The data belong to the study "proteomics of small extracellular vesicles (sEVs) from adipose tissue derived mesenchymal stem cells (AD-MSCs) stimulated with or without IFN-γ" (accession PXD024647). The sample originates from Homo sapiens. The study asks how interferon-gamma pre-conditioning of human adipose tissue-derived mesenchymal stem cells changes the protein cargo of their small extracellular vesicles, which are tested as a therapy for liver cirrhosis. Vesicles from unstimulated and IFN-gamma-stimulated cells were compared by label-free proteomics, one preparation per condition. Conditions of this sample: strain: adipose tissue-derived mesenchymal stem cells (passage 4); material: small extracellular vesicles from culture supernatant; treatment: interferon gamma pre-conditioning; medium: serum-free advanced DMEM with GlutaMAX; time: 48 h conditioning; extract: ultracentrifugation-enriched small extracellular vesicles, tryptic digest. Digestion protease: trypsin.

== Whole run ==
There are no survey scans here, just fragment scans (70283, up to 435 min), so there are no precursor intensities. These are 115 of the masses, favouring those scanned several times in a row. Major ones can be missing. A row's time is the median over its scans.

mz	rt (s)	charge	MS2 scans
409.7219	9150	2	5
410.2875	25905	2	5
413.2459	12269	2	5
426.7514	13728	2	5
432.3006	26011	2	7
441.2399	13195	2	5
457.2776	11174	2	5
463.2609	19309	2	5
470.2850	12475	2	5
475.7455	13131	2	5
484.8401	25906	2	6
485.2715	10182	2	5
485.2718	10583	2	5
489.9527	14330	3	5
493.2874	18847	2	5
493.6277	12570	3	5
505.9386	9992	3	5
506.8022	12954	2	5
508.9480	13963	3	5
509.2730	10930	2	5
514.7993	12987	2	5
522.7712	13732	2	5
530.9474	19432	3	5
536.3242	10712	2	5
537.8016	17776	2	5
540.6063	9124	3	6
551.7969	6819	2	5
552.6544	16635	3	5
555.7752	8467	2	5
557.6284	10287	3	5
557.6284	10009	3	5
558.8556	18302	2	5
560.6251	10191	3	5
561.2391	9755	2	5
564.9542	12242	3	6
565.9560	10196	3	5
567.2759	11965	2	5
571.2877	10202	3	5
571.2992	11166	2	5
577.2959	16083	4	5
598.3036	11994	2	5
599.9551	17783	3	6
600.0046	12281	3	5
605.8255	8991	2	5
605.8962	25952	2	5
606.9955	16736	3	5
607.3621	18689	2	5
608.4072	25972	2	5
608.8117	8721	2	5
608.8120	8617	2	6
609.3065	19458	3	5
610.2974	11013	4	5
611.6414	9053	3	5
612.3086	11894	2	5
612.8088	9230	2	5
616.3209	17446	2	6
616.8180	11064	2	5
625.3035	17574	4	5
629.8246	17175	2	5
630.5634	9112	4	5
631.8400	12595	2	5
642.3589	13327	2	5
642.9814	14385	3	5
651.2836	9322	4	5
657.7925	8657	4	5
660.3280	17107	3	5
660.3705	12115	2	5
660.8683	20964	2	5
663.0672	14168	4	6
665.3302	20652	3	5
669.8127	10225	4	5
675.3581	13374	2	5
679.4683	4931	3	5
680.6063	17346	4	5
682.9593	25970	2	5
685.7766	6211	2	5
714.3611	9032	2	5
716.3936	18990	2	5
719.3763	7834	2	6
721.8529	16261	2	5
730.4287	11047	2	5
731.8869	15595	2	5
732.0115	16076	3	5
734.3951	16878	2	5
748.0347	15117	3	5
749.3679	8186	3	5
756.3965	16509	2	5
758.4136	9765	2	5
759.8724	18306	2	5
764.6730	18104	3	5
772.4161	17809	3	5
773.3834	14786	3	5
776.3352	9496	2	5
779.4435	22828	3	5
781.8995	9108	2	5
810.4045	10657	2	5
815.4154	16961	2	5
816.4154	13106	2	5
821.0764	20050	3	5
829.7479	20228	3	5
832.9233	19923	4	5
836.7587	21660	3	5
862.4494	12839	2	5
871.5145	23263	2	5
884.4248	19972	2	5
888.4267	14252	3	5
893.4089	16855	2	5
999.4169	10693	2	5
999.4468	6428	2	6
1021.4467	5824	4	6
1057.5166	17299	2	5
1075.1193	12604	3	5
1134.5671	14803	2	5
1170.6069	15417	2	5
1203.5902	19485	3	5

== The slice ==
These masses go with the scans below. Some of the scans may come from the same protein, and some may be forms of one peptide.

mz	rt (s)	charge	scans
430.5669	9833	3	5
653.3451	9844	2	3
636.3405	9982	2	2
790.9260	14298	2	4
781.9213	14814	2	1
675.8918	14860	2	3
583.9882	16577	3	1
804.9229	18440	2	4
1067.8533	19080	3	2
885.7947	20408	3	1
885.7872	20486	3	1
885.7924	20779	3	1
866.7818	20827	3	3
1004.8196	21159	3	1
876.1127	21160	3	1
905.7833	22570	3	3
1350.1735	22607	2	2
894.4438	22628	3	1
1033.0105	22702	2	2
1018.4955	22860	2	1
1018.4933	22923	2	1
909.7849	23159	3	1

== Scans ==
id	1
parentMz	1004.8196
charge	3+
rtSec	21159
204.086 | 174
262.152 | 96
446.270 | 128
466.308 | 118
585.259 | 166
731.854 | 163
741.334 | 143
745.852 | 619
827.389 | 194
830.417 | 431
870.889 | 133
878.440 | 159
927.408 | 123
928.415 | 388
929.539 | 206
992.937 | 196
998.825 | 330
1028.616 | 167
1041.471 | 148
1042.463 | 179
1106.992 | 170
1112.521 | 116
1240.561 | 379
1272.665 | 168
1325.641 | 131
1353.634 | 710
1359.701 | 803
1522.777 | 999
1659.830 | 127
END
Ranked matches:
- C[Carbamidomethyl]DRN[Ammonia-loss]LVWNAGALHYSDEVEIIQGLTR 0.70
- another sequence or form 0.30
Peak assignments:
446.270,y4
929.539,y8
1028.616,y9
1272.665,y11
1359.701,y12
1522.777,y13
1659.830,y14
830.417,y14^2
741.334,b6
927.408,b7
1041.471,b8
585.259,b10^2
1240.561,b11
1353.634,b12
745.852,b13^2
827.389,b14^2
870.889,b15^2
928.415,b16^2
992.937,b17^2
1042.463,b18^2
1106.992,b19^2
878.440,y15-17^2
1325.641,a12
998.825,prec-18^3

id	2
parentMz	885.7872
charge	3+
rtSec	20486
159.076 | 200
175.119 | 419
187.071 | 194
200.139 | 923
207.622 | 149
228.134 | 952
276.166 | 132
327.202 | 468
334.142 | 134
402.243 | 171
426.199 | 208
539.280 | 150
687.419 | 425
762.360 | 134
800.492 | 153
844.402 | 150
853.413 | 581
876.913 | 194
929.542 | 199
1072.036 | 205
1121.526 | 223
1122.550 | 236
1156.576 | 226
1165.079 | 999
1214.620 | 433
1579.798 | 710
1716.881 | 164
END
Ranked matches:
- NLVWNAGALHYSDE[Carbamidomethyl]VEIIQGLTR 0.20
- NLVWNAGALHYSD[Carbamidomethyl]EVEIIQGLTR 0.20
- another sequence or form 0.60
Peak assignments for the leading candidate:
175.119,y1
276.166,y2
687.419,y6
800.492,y7
929.542,y8
1579.798,y13
1072.036,y19^2
1165.079,y20^2
1214.620,y21^2
228.134,b2
327.202,b3
1156.576,y20-17^2
200.139,a2

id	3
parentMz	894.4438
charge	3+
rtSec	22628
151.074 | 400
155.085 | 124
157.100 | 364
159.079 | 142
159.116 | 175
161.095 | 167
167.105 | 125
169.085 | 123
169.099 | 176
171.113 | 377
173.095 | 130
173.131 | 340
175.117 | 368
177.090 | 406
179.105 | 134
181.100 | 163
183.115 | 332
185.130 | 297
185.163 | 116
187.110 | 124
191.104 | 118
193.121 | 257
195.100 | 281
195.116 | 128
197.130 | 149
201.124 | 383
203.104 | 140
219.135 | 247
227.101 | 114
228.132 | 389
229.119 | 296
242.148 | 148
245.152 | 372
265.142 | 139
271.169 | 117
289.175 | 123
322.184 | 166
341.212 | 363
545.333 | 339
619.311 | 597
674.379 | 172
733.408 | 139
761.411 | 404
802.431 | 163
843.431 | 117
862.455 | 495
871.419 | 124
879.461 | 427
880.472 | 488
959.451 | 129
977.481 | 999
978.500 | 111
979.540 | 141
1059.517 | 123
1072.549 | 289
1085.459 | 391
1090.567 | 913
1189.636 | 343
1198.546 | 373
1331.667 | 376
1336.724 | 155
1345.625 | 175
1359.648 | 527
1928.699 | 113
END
Ranked matches:
- AVAFQD[Dehydrated]C[Carbamidomethyl]PVDLFFVLDTSESVALR 0.45
- AVAFQDC[Carbamidomethyl]PVD[Dehydrated]LFFVLDTSESVALR 0.45
- another sequence or form 0.10
Peak assignments for the leading candidate:
175.117,y1
545.333,y5
674.379,y6
761.411,y7
862.455,y8
977.481,y9
1090.567,y10
1189.636,y11
171.113,b2
242.148,b3
1085.459,b10
1198.546,b11
1345.625,b12
1072.549,y10-18

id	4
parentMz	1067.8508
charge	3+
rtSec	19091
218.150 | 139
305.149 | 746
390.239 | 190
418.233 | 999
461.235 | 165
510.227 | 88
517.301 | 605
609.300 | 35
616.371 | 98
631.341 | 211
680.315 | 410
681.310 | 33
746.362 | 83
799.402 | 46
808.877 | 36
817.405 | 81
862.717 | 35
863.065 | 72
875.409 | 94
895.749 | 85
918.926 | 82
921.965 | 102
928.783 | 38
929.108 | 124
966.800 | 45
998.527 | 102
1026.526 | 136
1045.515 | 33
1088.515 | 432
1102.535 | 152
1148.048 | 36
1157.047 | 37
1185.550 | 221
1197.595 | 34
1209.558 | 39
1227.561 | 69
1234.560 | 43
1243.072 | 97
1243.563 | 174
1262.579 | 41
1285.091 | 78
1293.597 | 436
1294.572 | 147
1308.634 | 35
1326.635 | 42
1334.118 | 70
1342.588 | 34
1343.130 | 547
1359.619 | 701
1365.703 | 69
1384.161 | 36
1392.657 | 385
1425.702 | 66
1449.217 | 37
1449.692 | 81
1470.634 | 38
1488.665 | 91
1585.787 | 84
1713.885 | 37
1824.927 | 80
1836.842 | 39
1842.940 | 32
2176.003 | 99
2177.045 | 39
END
Ranked matches:
- [Formyl]-YLIVVTDGHPLEGYKEPC[Carbamidomethyl]GGLEDAVNEAK 0.85
- another sequence or form 0.15
Peak assignments:
218.150,y2
461.235,y4
631.341,y6
746.362,y7
875.409,y8
1045.515,y10
1102.535,y11
1262.579,y12
1359.619,y13
680.315,y13^2
1488.665,y14
808.877,y15^2
1836.842,y17
918.926,y17^2
2176.003,y20
1088.515,y20^2
1157.047,y21^2
1185.550,y22^2
1243.072,y23^2
1293.597,y24^2
1343.130,y25^2
1392.657,y26^2
1449.217,y27^2
305.149,b2
418.233,b3
517.301,b4
616.371,b5
1026.526,b9
1365.703,b12
1585.787,b14
1713.885,b15
1842.940,b16
921.965,b16^2
1342.588,y13-17
1148.048,y21-18^2
1234.560,y23-17^2
1285.091,y24-17^2
1334.118,y25-18^2
1384.161,y26-17^2
1824.927,b16-18
390.239,a3
998.527,a9
1243.563,y23^2+i

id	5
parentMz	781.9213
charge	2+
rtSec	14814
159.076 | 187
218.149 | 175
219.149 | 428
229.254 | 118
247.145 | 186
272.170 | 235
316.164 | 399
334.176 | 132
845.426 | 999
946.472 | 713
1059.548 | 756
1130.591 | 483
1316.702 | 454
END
Ranked matches:
- VFSVAITPD[Dehydrated]HLEPR 0.65
- VFSVAITPDHLE[Dehydrated]PR 0.15
- another sequence or form 0.20
Peak assignments for the leading candidate:
272.170,y2
845.426,y7
946.472,y8
1059.548,y9
1130.591,y10
1316.702,y12
247.145,b2
334.176,b3
316.164,b3-18
219.149,a2

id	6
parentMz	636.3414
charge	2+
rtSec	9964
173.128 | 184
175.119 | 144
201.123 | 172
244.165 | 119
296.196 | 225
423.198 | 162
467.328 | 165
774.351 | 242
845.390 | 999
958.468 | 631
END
Ranked matches:
- LSIIATD[Dehydrated]HTYR 0.35
- LSIIAT[Dehydrated]DHTYR 0.25
- LSIIATDHT[Dehydrated]YR 0.25
Peak assignments for the leading candidate:
175.119,y1
774.351,y6
845.390,y7
423.198,y7^2
958.468,y8
201.123,b2
296.196,b3-18
173.128,a2

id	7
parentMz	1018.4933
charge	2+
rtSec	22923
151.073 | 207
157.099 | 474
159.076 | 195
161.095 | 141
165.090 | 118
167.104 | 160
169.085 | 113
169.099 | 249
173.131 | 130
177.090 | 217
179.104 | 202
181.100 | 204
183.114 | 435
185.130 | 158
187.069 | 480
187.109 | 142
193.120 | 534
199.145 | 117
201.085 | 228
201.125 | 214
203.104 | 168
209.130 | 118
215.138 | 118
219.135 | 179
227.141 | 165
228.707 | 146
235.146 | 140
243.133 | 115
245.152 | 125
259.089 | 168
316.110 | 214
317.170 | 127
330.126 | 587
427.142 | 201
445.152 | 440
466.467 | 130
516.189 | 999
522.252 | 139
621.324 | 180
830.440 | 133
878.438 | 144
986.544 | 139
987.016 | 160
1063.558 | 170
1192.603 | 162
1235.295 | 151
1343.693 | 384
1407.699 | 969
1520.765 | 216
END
Ranked matches:
- DAEEAISQT[Formyl]IDTIVDM[Oxidation]IK 0.80
- another sequence or form 0.20
Peak assignments:
522.252,y4
621.324,y5
1063.558,y9
1192.603,y10
1407.699,y12
1520.765,y13
187.069,b2
316.110,b3
445.152,b4
516.189,b5
1343.693,y12-64
427.142,b4-18
159.076,a2
330.126,internal AEE

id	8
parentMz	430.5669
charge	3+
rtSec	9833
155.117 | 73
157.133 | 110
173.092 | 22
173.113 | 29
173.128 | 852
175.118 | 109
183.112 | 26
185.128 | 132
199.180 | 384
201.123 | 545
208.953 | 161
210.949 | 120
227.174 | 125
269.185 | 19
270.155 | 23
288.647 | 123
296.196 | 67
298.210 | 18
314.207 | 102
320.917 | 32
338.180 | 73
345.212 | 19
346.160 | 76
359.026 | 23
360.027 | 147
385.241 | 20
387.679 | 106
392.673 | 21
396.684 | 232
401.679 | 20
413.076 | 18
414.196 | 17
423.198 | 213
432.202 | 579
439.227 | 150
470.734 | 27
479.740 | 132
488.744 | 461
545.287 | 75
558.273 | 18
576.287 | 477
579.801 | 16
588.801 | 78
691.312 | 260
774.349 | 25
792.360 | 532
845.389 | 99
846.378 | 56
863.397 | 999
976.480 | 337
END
Ranked matches:
- LSIIATDHTYR 0.99
Peak assignments:
175.118,y1
338.180,y2
439.227,y3
576.287,y4
288.647,y4^2
691.312,y5
346.160,y5^2
792.360,y6
396.684,y6^2
863.397,y7
432.202,y7^2
976.480,y8
488.744,y8^2
545.287,y9^2
588.801,y10^2
201.123,b2
314.207,b3
558.273,y4-18
774.349,y6-18
387.679,y6-18^2
845.389,y7-18
846.378,y7-17
423.198,y7-18^2
479.740,y8-18^2
579.801,y10-18^2
183.112,b2-18
296.196,b3-18
173.128,a2
157.133,internal IA-28
173.092,internal AT
185.128,internal IA
199.180,internal II-28
227.174,internal II
298.210,internal IIA
385.241,internal SIIA

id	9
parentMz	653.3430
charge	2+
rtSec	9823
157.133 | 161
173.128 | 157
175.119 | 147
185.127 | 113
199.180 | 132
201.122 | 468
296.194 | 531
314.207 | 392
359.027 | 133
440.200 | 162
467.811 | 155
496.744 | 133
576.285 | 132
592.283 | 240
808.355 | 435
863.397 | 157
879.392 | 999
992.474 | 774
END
Relative to scan 8, the neutral mass is about 15.99 Da heavier. Recurring here: that scan's b2, b3 and y1. Shifted by that mass, divided by the ion's charge: scan 8's y4 to 592.283, y6 to 808.355, y7 to 879.392, y7^2 to 440.200, y8 to 992.474.
Ranked matches:
- LSIIATDH[Oxidation]TYR 0.70
- another sequence or form 0.30
Peak assignments:
175.119,y1
592.283,y4
808.355,y6
879.392,y7
440.200,y7^2
992.474,y8
496.744,y8^2
201.122,b2
314.207,b3
296.194,b3-18
173.128,a2
157.133,internal IA-28
185.127,internal IA

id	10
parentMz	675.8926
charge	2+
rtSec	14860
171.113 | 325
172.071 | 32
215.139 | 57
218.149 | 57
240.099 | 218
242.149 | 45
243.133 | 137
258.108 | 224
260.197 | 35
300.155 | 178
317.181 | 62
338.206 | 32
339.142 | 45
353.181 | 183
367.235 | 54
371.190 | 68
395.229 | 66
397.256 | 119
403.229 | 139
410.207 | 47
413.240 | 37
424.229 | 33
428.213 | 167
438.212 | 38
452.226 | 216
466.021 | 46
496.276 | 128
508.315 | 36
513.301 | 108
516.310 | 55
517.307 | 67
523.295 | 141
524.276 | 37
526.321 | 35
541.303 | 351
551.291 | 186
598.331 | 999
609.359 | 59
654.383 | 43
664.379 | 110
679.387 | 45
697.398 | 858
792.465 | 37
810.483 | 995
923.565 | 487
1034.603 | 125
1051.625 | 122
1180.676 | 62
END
Ranked matches:
- GLEQLLVGGSHLK 0.99
Peak assignments:
260.197,y2
397.256,y3
598.331,y6
697.398,y7
923.565,y9
1051.625,y10
526.321,y10^2
1180.676,y11
171.113,b2
300.155,b3
428.213,b4
541.303,b5
654.383,b6
810.483,b8
679.387,y7-18
1034.603,y10-17
517.307,y10-18^2
410.207,b4-18
523.295,b5-18
524.276,b5-17
792.465,b8-18
513.301,a5
215.139,internal LE-28
240.099,internal EQ-18
242.149,internal QL
243.133,internal LE
258.108,internal EQ
339.142,internal GGSH
353.181,internal LEQ-18
371.190,internal LEQ

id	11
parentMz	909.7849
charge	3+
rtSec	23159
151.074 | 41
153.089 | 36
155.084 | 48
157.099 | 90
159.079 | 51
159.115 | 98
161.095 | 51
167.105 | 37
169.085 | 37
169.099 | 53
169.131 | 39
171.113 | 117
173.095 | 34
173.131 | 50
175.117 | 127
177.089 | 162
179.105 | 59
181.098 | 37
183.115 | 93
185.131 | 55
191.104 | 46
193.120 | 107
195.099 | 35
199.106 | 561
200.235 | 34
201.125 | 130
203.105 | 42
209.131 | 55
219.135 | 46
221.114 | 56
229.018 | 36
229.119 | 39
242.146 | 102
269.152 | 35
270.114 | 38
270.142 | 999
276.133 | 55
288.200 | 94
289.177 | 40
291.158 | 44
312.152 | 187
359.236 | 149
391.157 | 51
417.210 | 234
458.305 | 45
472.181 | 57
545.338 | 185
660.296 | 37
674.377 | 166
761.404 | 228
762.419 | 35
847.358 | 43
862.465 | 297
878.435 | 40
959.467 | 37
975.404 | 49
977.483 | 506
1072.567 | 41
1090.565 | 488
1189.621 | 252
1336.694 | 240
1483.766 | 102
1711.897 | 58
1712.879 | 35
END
Ranked matches:
- [Formyl]-AVAFQDC[Carbamidomethyl]PVDLFFVLDTSESVALR 0.90
Peak assignments:
175.117,y1
288.200,y2
359.236,y3
458.305,y4
545.338,y5
674.377,y6
761.404,y7
862.465,y8
977.483,y9
1090.565,y10
1189.621,y11
1336.694,y12
1483.766,y13
1711.897,y15
199.106,b2
270.142,b3
417.210,b4
660.296,b6
959.467,y9-18
1072.567,y10-18
181.098,b2-18
171.113,a2
242.146,a3
276.133,internal FQ
312.152,internal PVD
391.157,internal FQD
472.181,internal DC[Carbamidomethyl]PV

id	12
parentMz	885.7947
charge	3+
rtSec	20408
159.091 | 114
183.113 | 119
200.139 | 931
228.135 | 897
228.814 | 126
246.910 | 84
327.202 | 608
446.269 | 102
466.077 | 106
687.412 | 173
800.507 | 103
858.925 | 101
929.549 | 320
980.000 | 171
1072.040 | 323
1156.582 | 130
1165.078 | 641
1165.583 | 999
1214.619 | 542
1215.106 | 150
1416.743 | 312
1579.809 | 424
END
Ranked matches:
- NLVWNAGALHYSDE[Carbamidomethyl]VEIIQGLTR 0.20
- NLVWNAGALHYSD[Carbamidomethyl]EVEIIQGLTR 0.20
- another sequence or form 0.60
Peak assignments for the leading candidate:
446.269,y4
687.412,y6
800.507,y7
929.549,y8
1416.743,y12
1579.809,y13
858.925,y14^2
1072.040,y19^2
1165.078,y20^2
1214.619,y21^2
228.135,b2
327.202,b3
1156.582,y20-17^2
200.139,a2
159.091,immonium W
1165.583,y20^2+i

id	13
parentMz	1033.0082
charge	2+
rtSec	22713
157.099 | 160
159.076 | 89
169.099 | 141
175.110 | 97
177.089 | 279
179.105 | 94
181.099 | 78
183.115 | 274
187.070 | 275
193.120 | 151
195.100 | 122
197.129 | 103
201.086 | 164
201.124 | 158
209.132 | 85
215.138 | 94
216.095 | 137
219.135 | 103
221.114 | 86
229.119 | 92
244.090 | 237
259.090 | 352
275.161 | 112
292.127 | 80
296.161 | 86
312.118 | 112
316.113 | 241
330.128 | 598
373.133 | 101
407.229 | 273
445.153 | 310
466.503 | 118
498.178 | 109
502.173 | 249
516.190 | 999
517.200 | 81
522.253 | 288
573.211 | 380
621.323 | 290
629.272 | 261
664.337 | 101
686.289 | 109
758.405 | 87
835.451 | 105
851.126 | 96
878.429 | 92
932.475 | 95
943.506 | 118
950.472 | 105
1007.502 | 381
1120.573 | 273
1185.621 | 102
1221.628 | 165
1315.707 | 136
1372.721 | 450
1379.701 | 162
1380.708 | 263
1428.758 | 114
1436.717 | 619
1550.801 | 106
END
Ranked matches:
- DAEEAISQTID[Carbamidomethyl]TIVDM[Oxidation]IK 0.75
- another sequence or form 0.25
Peak assignments:
407.229,y3
522.253,y4
621.323,y5
835.451,y7
1007.502,y8
1120.573,y9
1221.628,y10
1436.717,y12
187.070,b2
316.113,b3
445.153,b4
516.190,b5
629.272,b6
943.506,y8-64
1372.721,y12-64
498.178,b5-18
159.076,a2
312.118,internal AEE-18
330.128,internal AEE

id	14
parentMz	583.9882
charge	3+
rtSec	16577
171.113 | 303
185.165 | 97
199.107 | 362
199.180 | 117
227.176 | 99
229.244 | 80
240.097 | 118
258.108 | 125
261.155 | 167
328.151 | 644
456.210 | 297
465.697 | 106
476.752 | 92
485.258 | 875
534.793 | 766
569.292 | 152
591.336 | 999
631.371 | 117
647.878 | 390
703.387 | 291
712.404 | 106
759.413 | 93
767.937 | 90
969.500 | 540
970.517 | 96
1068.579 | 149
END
Ranked matches:
- [Formyl]-GLEQLLVGGSHLKENK 0.85
- another sequence or form 0.15
Peak assignments:
261.155,y2
631.371,y5
969.500,y9
485.258,y9^2
1068.579,y10
534.793,y10^2
591.336,y11^2
647.878,y12^2
199.107,b2
328.151,b3
456.210,b4
569.292,b5
476.752,y9-17^2
703.387,y13-17^2
171.113,a2
199.180,internal LL-28
227.176,internal LL
240.097,internal EQ-18
258.108,internal EQ

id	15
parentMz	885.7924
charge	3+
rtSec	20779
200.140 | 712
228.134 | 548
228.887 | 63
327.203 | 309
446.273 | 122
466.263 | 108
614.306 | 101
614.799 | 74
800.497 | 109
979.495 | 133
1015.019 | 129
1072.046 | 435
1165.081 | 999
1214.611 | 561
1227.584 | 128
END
Ranked matches:
- NLVWNAGALHYSDEVE[Carbamidomethyl]IIQGLTR 0.10
- NLVWNAGALH[Carbamidomethyl]YSDEVEIIQGLTR 0.10
- NLVWNAGALHYSDE[Carbamidomethyl]VEIIQGLTR 0.10
- NLVWNAGALHYSD[Carbamidomethyl]EVEIIQGLTR 0.10
- another sequence or form 0.60
Peak assignments for the leading candidate:
446.273,y4
800.497,y7
979.495,y17^2
1015.019,y18^2
1072.046,y19^2
1165.081,y20^2
1214.611,y21^2
228.134,b2
327.203,b3
200.140,a2

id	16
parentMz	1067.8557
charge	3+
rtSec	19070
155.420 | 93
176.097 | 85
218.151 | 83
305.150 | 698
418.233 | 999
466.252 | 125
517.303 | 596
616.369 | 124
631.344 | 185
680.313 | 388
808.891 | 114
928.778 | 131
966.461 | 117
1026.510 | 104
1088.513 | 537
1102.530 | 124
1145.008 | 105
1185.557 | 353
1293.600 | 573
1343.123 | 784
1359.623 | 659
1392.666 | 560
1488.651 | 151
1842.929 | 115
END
Ranked matches:
- [Formyl]-YLIVVTDGHPLEGYKEPC[Carbamidomethyl]GGLEDAVNEAK 0.40
- another sequence or form 0.60
Peak assignments:
218.151,y2
631.344,y6
1102.530,y11
1359.623,y13
680.313,y13^2
1488.651,y14
808.891,y15^2
1088.513,y20^2
1185.557,y22^2
1293.600,y24^2
1343.123,y25^2
1392.666,y26^2
928.778,y26^3
305.150,b2
418.233,b3
517.303,b4
616.369,b5
1026.510,b9
1842.929,b16

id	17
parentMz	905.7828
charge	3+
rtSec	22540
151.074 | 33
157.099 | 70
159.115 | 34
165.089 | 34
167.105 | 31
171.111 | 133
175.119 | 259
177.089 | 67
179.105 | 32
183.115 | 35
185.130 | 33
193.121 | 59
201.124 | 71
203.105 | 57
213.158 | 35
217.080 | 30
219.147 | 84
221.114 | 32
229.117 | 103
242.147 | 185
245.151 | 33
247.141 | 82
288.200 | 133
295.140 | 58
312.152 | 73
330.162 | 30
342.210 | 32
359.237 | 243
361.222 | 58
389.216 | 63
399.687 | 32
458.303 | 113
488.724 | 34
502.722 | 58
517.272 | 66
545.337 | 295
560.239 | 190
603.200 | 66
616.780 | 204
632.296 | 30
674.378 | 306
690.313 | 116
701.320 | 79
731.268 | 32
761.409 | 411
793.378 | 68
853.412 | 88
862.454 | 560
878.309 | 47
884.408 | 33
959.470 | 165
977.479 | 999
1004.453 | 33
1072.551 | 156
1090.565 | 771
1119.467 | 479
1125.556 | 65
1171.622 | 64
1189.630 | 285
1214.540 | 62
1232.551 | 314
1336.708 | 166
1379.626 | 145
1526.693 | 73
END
Against scan 11, this peptide measures about 12.01 Da lighter. Shared peaks include scan 11's y5, y6, y7, y8, y9, y10, y11 and y12.
Ranked matches:
- AVAFQDC[Carbamidomethyl]P[Oxidation]VDLFFVLDTSESVALR 0.75
- another sequence or form 0.25
Peak assignments:
175.119,y1
288.200,y2
359.237,y3
458.303,y4
545.337,y5
674.378,y6
761.409,y7
862.454,y8
977.479,y9
1090.565,y10
1189.630,y11
1336.708,y12
171.111,b2
242.147,b3
389.216,b4
517.272,b5
632.296,b6
1004.453,b9
1119.467,b10
1232.551,b11
1379.626,b12
1526.693,b13
342.210,y3-17
959.470,y9-18
1072.551,y10-18
1171.622,y11-18
1214.540,b11-18
361.222,a4
201.124,internal DL-28
213.158,internal VL
217.080,internal DT
219.147,internal FV-28
229.117,internal DL
247.141,internal FV
295.140,internal FF
312.152,internal LDT-18
330.162,internal LDT

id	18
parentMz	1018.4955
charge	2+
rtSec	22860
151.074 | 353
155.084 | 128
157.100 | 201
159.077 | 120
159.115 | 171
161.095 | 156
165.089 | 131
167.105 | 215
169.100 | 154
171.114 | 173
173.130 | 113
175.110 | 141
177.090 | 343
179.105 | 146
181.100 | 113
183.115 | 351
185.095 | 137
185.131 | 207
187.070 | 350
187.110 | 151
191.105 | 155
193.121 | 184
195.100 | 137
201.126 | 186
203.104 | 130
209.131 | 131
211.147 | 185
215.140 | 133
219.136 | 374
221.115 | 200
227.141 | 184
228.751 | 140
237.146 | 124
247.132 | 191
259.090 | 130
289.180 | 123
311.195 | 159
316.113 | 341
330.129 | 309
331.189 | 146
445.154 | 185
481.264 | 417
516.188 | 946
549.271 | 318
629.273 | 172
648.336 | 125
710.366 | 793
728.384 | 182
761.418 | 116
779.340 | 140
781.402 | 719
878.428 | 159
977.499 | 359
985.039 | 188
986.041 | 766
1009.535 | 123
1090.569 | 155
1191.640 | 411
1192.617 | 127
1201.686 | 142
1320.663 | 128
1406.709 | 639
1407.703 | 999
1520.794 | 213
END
Ranked matches:
- DAEEAISQTIDT[Formyl]IVDM[Oxidation]IK 0.15
- DAEEAISQT[Formyl]IDTIVDM[Oxidation]IK 0.15
- another sequence or form 0.70
Peak assignments for the leading candidate:
1192.617,y10
1320.663,y11
1407.703,y12
1520.794,y13
187.070,b2
316.113,b3
445.154,b4
516.188,b5
629.273,b6
159.077,a2
330.129,internal AEE

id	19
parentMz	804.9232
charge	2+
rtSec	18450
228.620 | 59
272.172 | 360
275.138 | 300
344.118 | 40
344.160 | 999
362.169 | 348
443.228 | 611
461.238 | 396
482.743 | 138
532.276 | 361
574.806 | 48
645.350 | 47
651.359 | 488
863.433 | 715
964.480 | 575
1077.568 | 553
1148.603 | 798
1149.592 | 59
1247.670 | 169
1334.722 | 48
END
Ranked matches:
- [Formyl]-VFSVAITPDHLEPR 0.90
Peak assignments:
272.172,y2
651.359,y5
863.433,y7
964.480,y8
482.743,y8^2
1077.568,y9
1148.603,y10
574.806,y10^2
1247.670,y11
1334.722,y12
275.138,b2
362.169,b3
461.238,b4
532.276,b5
645.350,b6
344.160,b3-18
443.228,b4-18

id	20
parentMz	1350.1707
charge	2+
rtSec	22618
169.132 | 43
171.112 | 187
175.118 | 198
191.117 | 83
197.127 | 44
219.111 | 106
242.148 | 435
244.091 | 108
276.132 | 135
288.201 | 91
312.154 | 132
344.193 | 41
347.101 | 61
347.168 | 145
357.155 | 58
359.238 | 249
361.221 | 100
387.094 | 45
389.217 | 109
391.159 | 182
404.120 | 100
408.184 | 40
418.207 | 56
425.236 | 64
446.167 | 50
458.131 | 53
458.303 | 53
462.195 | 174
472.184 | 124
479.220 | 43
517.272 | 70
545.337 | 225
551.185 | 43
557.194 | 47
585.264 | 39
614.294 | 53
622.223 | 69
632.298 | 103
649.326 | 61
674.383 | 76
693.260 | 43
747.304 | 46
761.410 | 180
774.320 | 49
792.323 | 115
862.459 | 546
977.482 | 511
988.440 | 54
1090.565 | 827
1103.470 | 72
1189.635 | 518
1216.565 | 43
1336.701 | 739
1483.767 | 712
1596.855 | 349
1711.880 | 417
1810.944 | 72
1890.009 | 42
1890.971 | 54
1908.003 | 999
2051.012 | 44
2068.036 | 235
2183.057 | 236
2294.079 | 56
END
Compared with scan 11, this peptide measures about 28.01 Da lighter. The peaks in common include scan 11's y7, y8, y9, y10, y11, y12, y13 and y15. Moved by the same mass: that scan's b6 to 632.298.
Ranked matches:
- AVAFQDC[Carbamidomethyl]PVDLFFVLDTSESVALR 0.99
Peak assignments:
175.118,y1
288.201,y2
359.238,y3
458.303,y4
545.337,y5
674.383,y6
761.410,y7
862.459,y8
977.482,y9
1090.565,y10
1189.635,y11
1336.701,y12
1483.767,y13
1596.855,y14
1711.880,y15
1810.944,y16
1908.003,y17
2068.036,y18
2183.057,y19
171.112,b2
242.148,b3
389.217,b4
517.272,b5
632.298,b6
792.323,b7
988.440,b9
1103.470,b10
1216.565,b11
1890.971,y17-17
2051.012,y18-17
2294.079,y20-17
614.294,b6-18
774.320,b7-18
361.221,a4
169.132,internal PV-28
191.117,internal AF-28
197.127,internal PV
219.111,internal AF
244.091,internal QD
276.132,internal FQ
312.154,internal PVD
347.168,internal AFQ
357.155,internal C[Carbamidomethyl]PV
391.159,internal FQD
404.120,internal QDC[Carbamidomethyl]
425.236,internal PVDL
462.195,internal AFQD
472.184,internal DC[Carbamidomethyl]PV
551.185,internal FQDC[Carbamidomethyl]

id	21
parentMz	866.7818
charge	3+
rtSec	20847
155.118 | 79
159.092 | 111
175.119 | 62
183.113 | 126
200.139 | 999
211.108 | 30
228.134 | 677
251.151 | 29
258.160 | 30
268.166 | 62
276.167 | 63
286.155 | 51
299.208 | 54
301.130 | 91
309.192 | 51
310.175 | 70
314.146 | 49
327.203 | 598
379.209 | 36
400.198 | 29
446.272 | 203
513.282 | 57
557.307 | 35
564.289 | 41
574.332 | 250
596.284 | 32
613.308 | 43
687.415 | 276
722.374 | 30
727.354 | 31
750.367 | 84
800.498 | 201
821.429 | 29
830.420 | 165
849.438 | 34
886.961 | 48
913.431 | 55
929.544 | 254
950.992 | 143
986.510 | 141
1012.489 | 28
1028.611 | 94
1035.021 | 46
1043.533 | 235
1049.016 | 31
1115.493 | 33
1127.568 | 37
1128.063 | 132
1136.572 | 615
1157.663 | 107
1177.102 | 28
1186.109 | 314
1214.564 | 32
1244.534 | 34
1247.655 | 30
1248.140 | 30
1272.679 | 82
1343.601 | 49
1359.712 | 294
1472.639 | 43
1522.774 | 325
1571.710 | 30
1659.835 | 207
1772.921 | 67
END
Ranked matches:
- NLVWNAGALHYSDEVEIIQGLTR 0.99
Peak assignments:
175.119,y1
276.167,y2
446.272,y4
574.332,y5
687.415,y6
800.498,y7
929.544,y8
1028.611,y9
1157.663,y10
1272.679,y11
1359.712,y12
1522.774,y13
1659.835,y14
830.420,y14^2
1772.921,y15
886.961,y15^2
950.992,y17^2
986.510,y18^2
1043.533,y19^2
1136.572,y20^2
1186.109,y21^2
228.134,b2
327.203,b3
513.282,b4
557.307,y5-17
1035.021,y19-17^2
1127.568,y20-18^2
1128.063,y20-17^2
1177.102,y21-18^2
211.108,b2-17
309.192,b3-18
310.175,b3-17
200.139,a2
299.208,a3
251.151,internal LH
258.160,internal VW-28
286.155,internal VW
301.130,internal WN
314.146,internal NAGA
379.209,internal GALH
400.198,internal VWN
159.092,immonium W

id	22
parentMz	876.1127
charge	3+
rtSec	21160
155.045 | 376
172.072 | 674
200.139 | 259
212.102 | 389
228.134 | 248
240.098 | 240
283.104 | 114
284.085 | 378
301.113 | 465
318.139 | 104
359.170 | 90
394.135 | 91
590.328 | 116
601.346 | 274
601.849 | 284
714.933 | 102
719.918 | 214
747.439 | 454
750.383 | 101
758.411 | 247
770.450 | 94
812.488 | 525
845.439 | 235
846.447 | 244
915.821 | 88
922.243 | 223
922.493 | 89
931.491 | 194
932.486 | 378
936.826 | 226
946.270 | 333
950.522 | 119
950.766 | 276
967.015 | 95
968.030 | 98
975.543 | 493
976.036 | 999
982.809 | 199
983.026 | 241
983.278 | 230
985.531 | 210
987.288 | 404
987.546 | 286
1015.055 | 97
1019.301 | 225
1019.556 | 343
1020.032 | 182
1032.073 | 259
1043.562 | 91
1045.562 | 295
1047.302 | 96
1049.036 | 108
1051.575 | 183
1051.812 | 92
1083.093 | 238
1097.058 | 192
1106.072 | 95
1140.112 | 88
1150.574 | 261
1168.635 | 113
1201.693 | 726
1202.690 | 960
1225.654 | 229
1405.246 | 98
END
Ranked matches: not identified

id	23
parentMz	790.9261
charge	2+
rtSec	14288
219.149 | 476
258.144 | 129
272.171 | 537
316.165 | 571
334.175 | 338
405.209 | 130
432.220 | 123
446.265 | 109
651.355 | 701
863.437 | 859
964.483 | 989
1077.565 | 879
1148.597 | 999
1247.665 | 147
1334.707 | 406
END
Relative to scan 19, this peptide measures about 27.99 Da lighter. Recurring here: scan 19's y2, y5, y7, y8, y9, y10, y11 and y12. Shifted by that mass: scan 19's b3 to 334.175.
Ranked matches:
- VFSVAITPDHLEPR 0.99
Peak assignments:
272.171,y2
651.355,y5
863.437,y7
432.220,y7^2
964.483,y8
1077.565,y9
1148.597,y10
1247.665,y11
1334.707,y12
334.175,b3
316.165,b3-18
219.149,a2
258.144,internal SVA
405.209,internal FSVA

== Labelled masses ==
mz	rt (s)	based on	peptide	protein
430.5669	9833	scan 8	LSIIATDHTYR	COL6A1
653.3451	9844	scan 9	LSIIATDH[Oxidation]TYR (uncertain)	COL6A1, if the peptide is right
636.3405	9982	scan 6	LSIIATD[Dehydrated]HTYR (site uncertain)	COL6A1
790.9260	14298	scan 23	VFSVAITPDHLEPR	COL6A1
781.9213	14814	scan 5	VFSVAITPD[Dehydrated]HLEPR (site uncertain)	COL6A1
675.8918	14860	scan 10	GLEQLLVGGSHLK	COL6A1
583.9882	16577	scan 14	[Formyl]-GLEQLLVGGSHLKENK	COL6A1
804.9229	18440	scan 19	[Formyl]-VFSVAITPDHLEPR	COL6A1
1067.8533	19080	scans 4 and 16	[Formyl]-YLIVVTDGHPLEGYKEPC[Carbamidomethyl]GGLEDAVNEAK	COL6A1
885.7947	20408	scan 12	NLVWNAGALHYSDE[Carbamidomethyl]VEIIQGLTR (only a guess)	COL6A1, if the peptide is right
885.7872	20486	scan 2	NLVWNAGALHYSDE[Carbamidomethyl]VEIIQGLTR (only a guess)	COL6A1, if the peptide is right
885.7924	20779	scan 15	NLVWNAGALHYSDEVE[Carbamidomethyl]IIQGLTR (only a guess)	COL6A1, if the peptide is right
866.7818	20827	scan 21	NLVWNAGALHYSDEVEIIQGLTR	COL6A1
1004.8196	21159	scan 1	C[Carbamidomethyl]DRN[Ammonia-loss]LVWNAGALHYSDEVEIIQGLTR (uncertain)	COL6A1, if the peptide is right
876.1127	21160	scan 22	unassigned	-
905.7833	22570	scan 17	AVAFQDC[Carbamidomethyl]P[Oxidation]VDLFFVLDTSESVALR (uncertain)	COL6A1, if the peptide is right
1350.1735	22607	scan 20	AVAFQDC[Carbamidomethyl]PVDLFFVLDTSESVALR	COL6A1
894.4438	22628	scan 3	AVAFQD[Dehydrated]C[Carbamidomethyl]PVDLFFVLDTSESVALR (site uncertain)	COL6A1
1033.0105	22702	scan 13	DAEEAISQTID[Carbamidomethyl]TIVDM[Oxidation]IK (uncertain)	COL6A1, if the peptide is right
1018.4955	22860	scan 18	DAEEAISQTIDT[Formyl]IVDM[Oxidation]IK (only a guess)	COL6A1, if the peptide is right
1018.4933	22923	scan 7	DAEEAISQT[Formyl]IDTIVDM[Oxidation]IK (uncertain)	COL6A1, if the peptide is right
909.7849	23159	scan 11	[Formyl]-AVAFQDC[Carbamidomethyl]PVDLFFVLDTSESVALR	COL6A1

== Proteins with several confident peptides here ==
- Scans 3, 4, 5, 6, 8, 10, 11, 14, 19, 20, 21 and 23: 7 peptides of Collagen alpha-1(VI) chain (COL6A1, P12109). These scans cover residues 28-51, 83-105, 136-180 and 186-210 of its 1028 residues. Scans 1, 2, 7, 9, 12, 13, 15, 16, 17 and 18 may belong here too.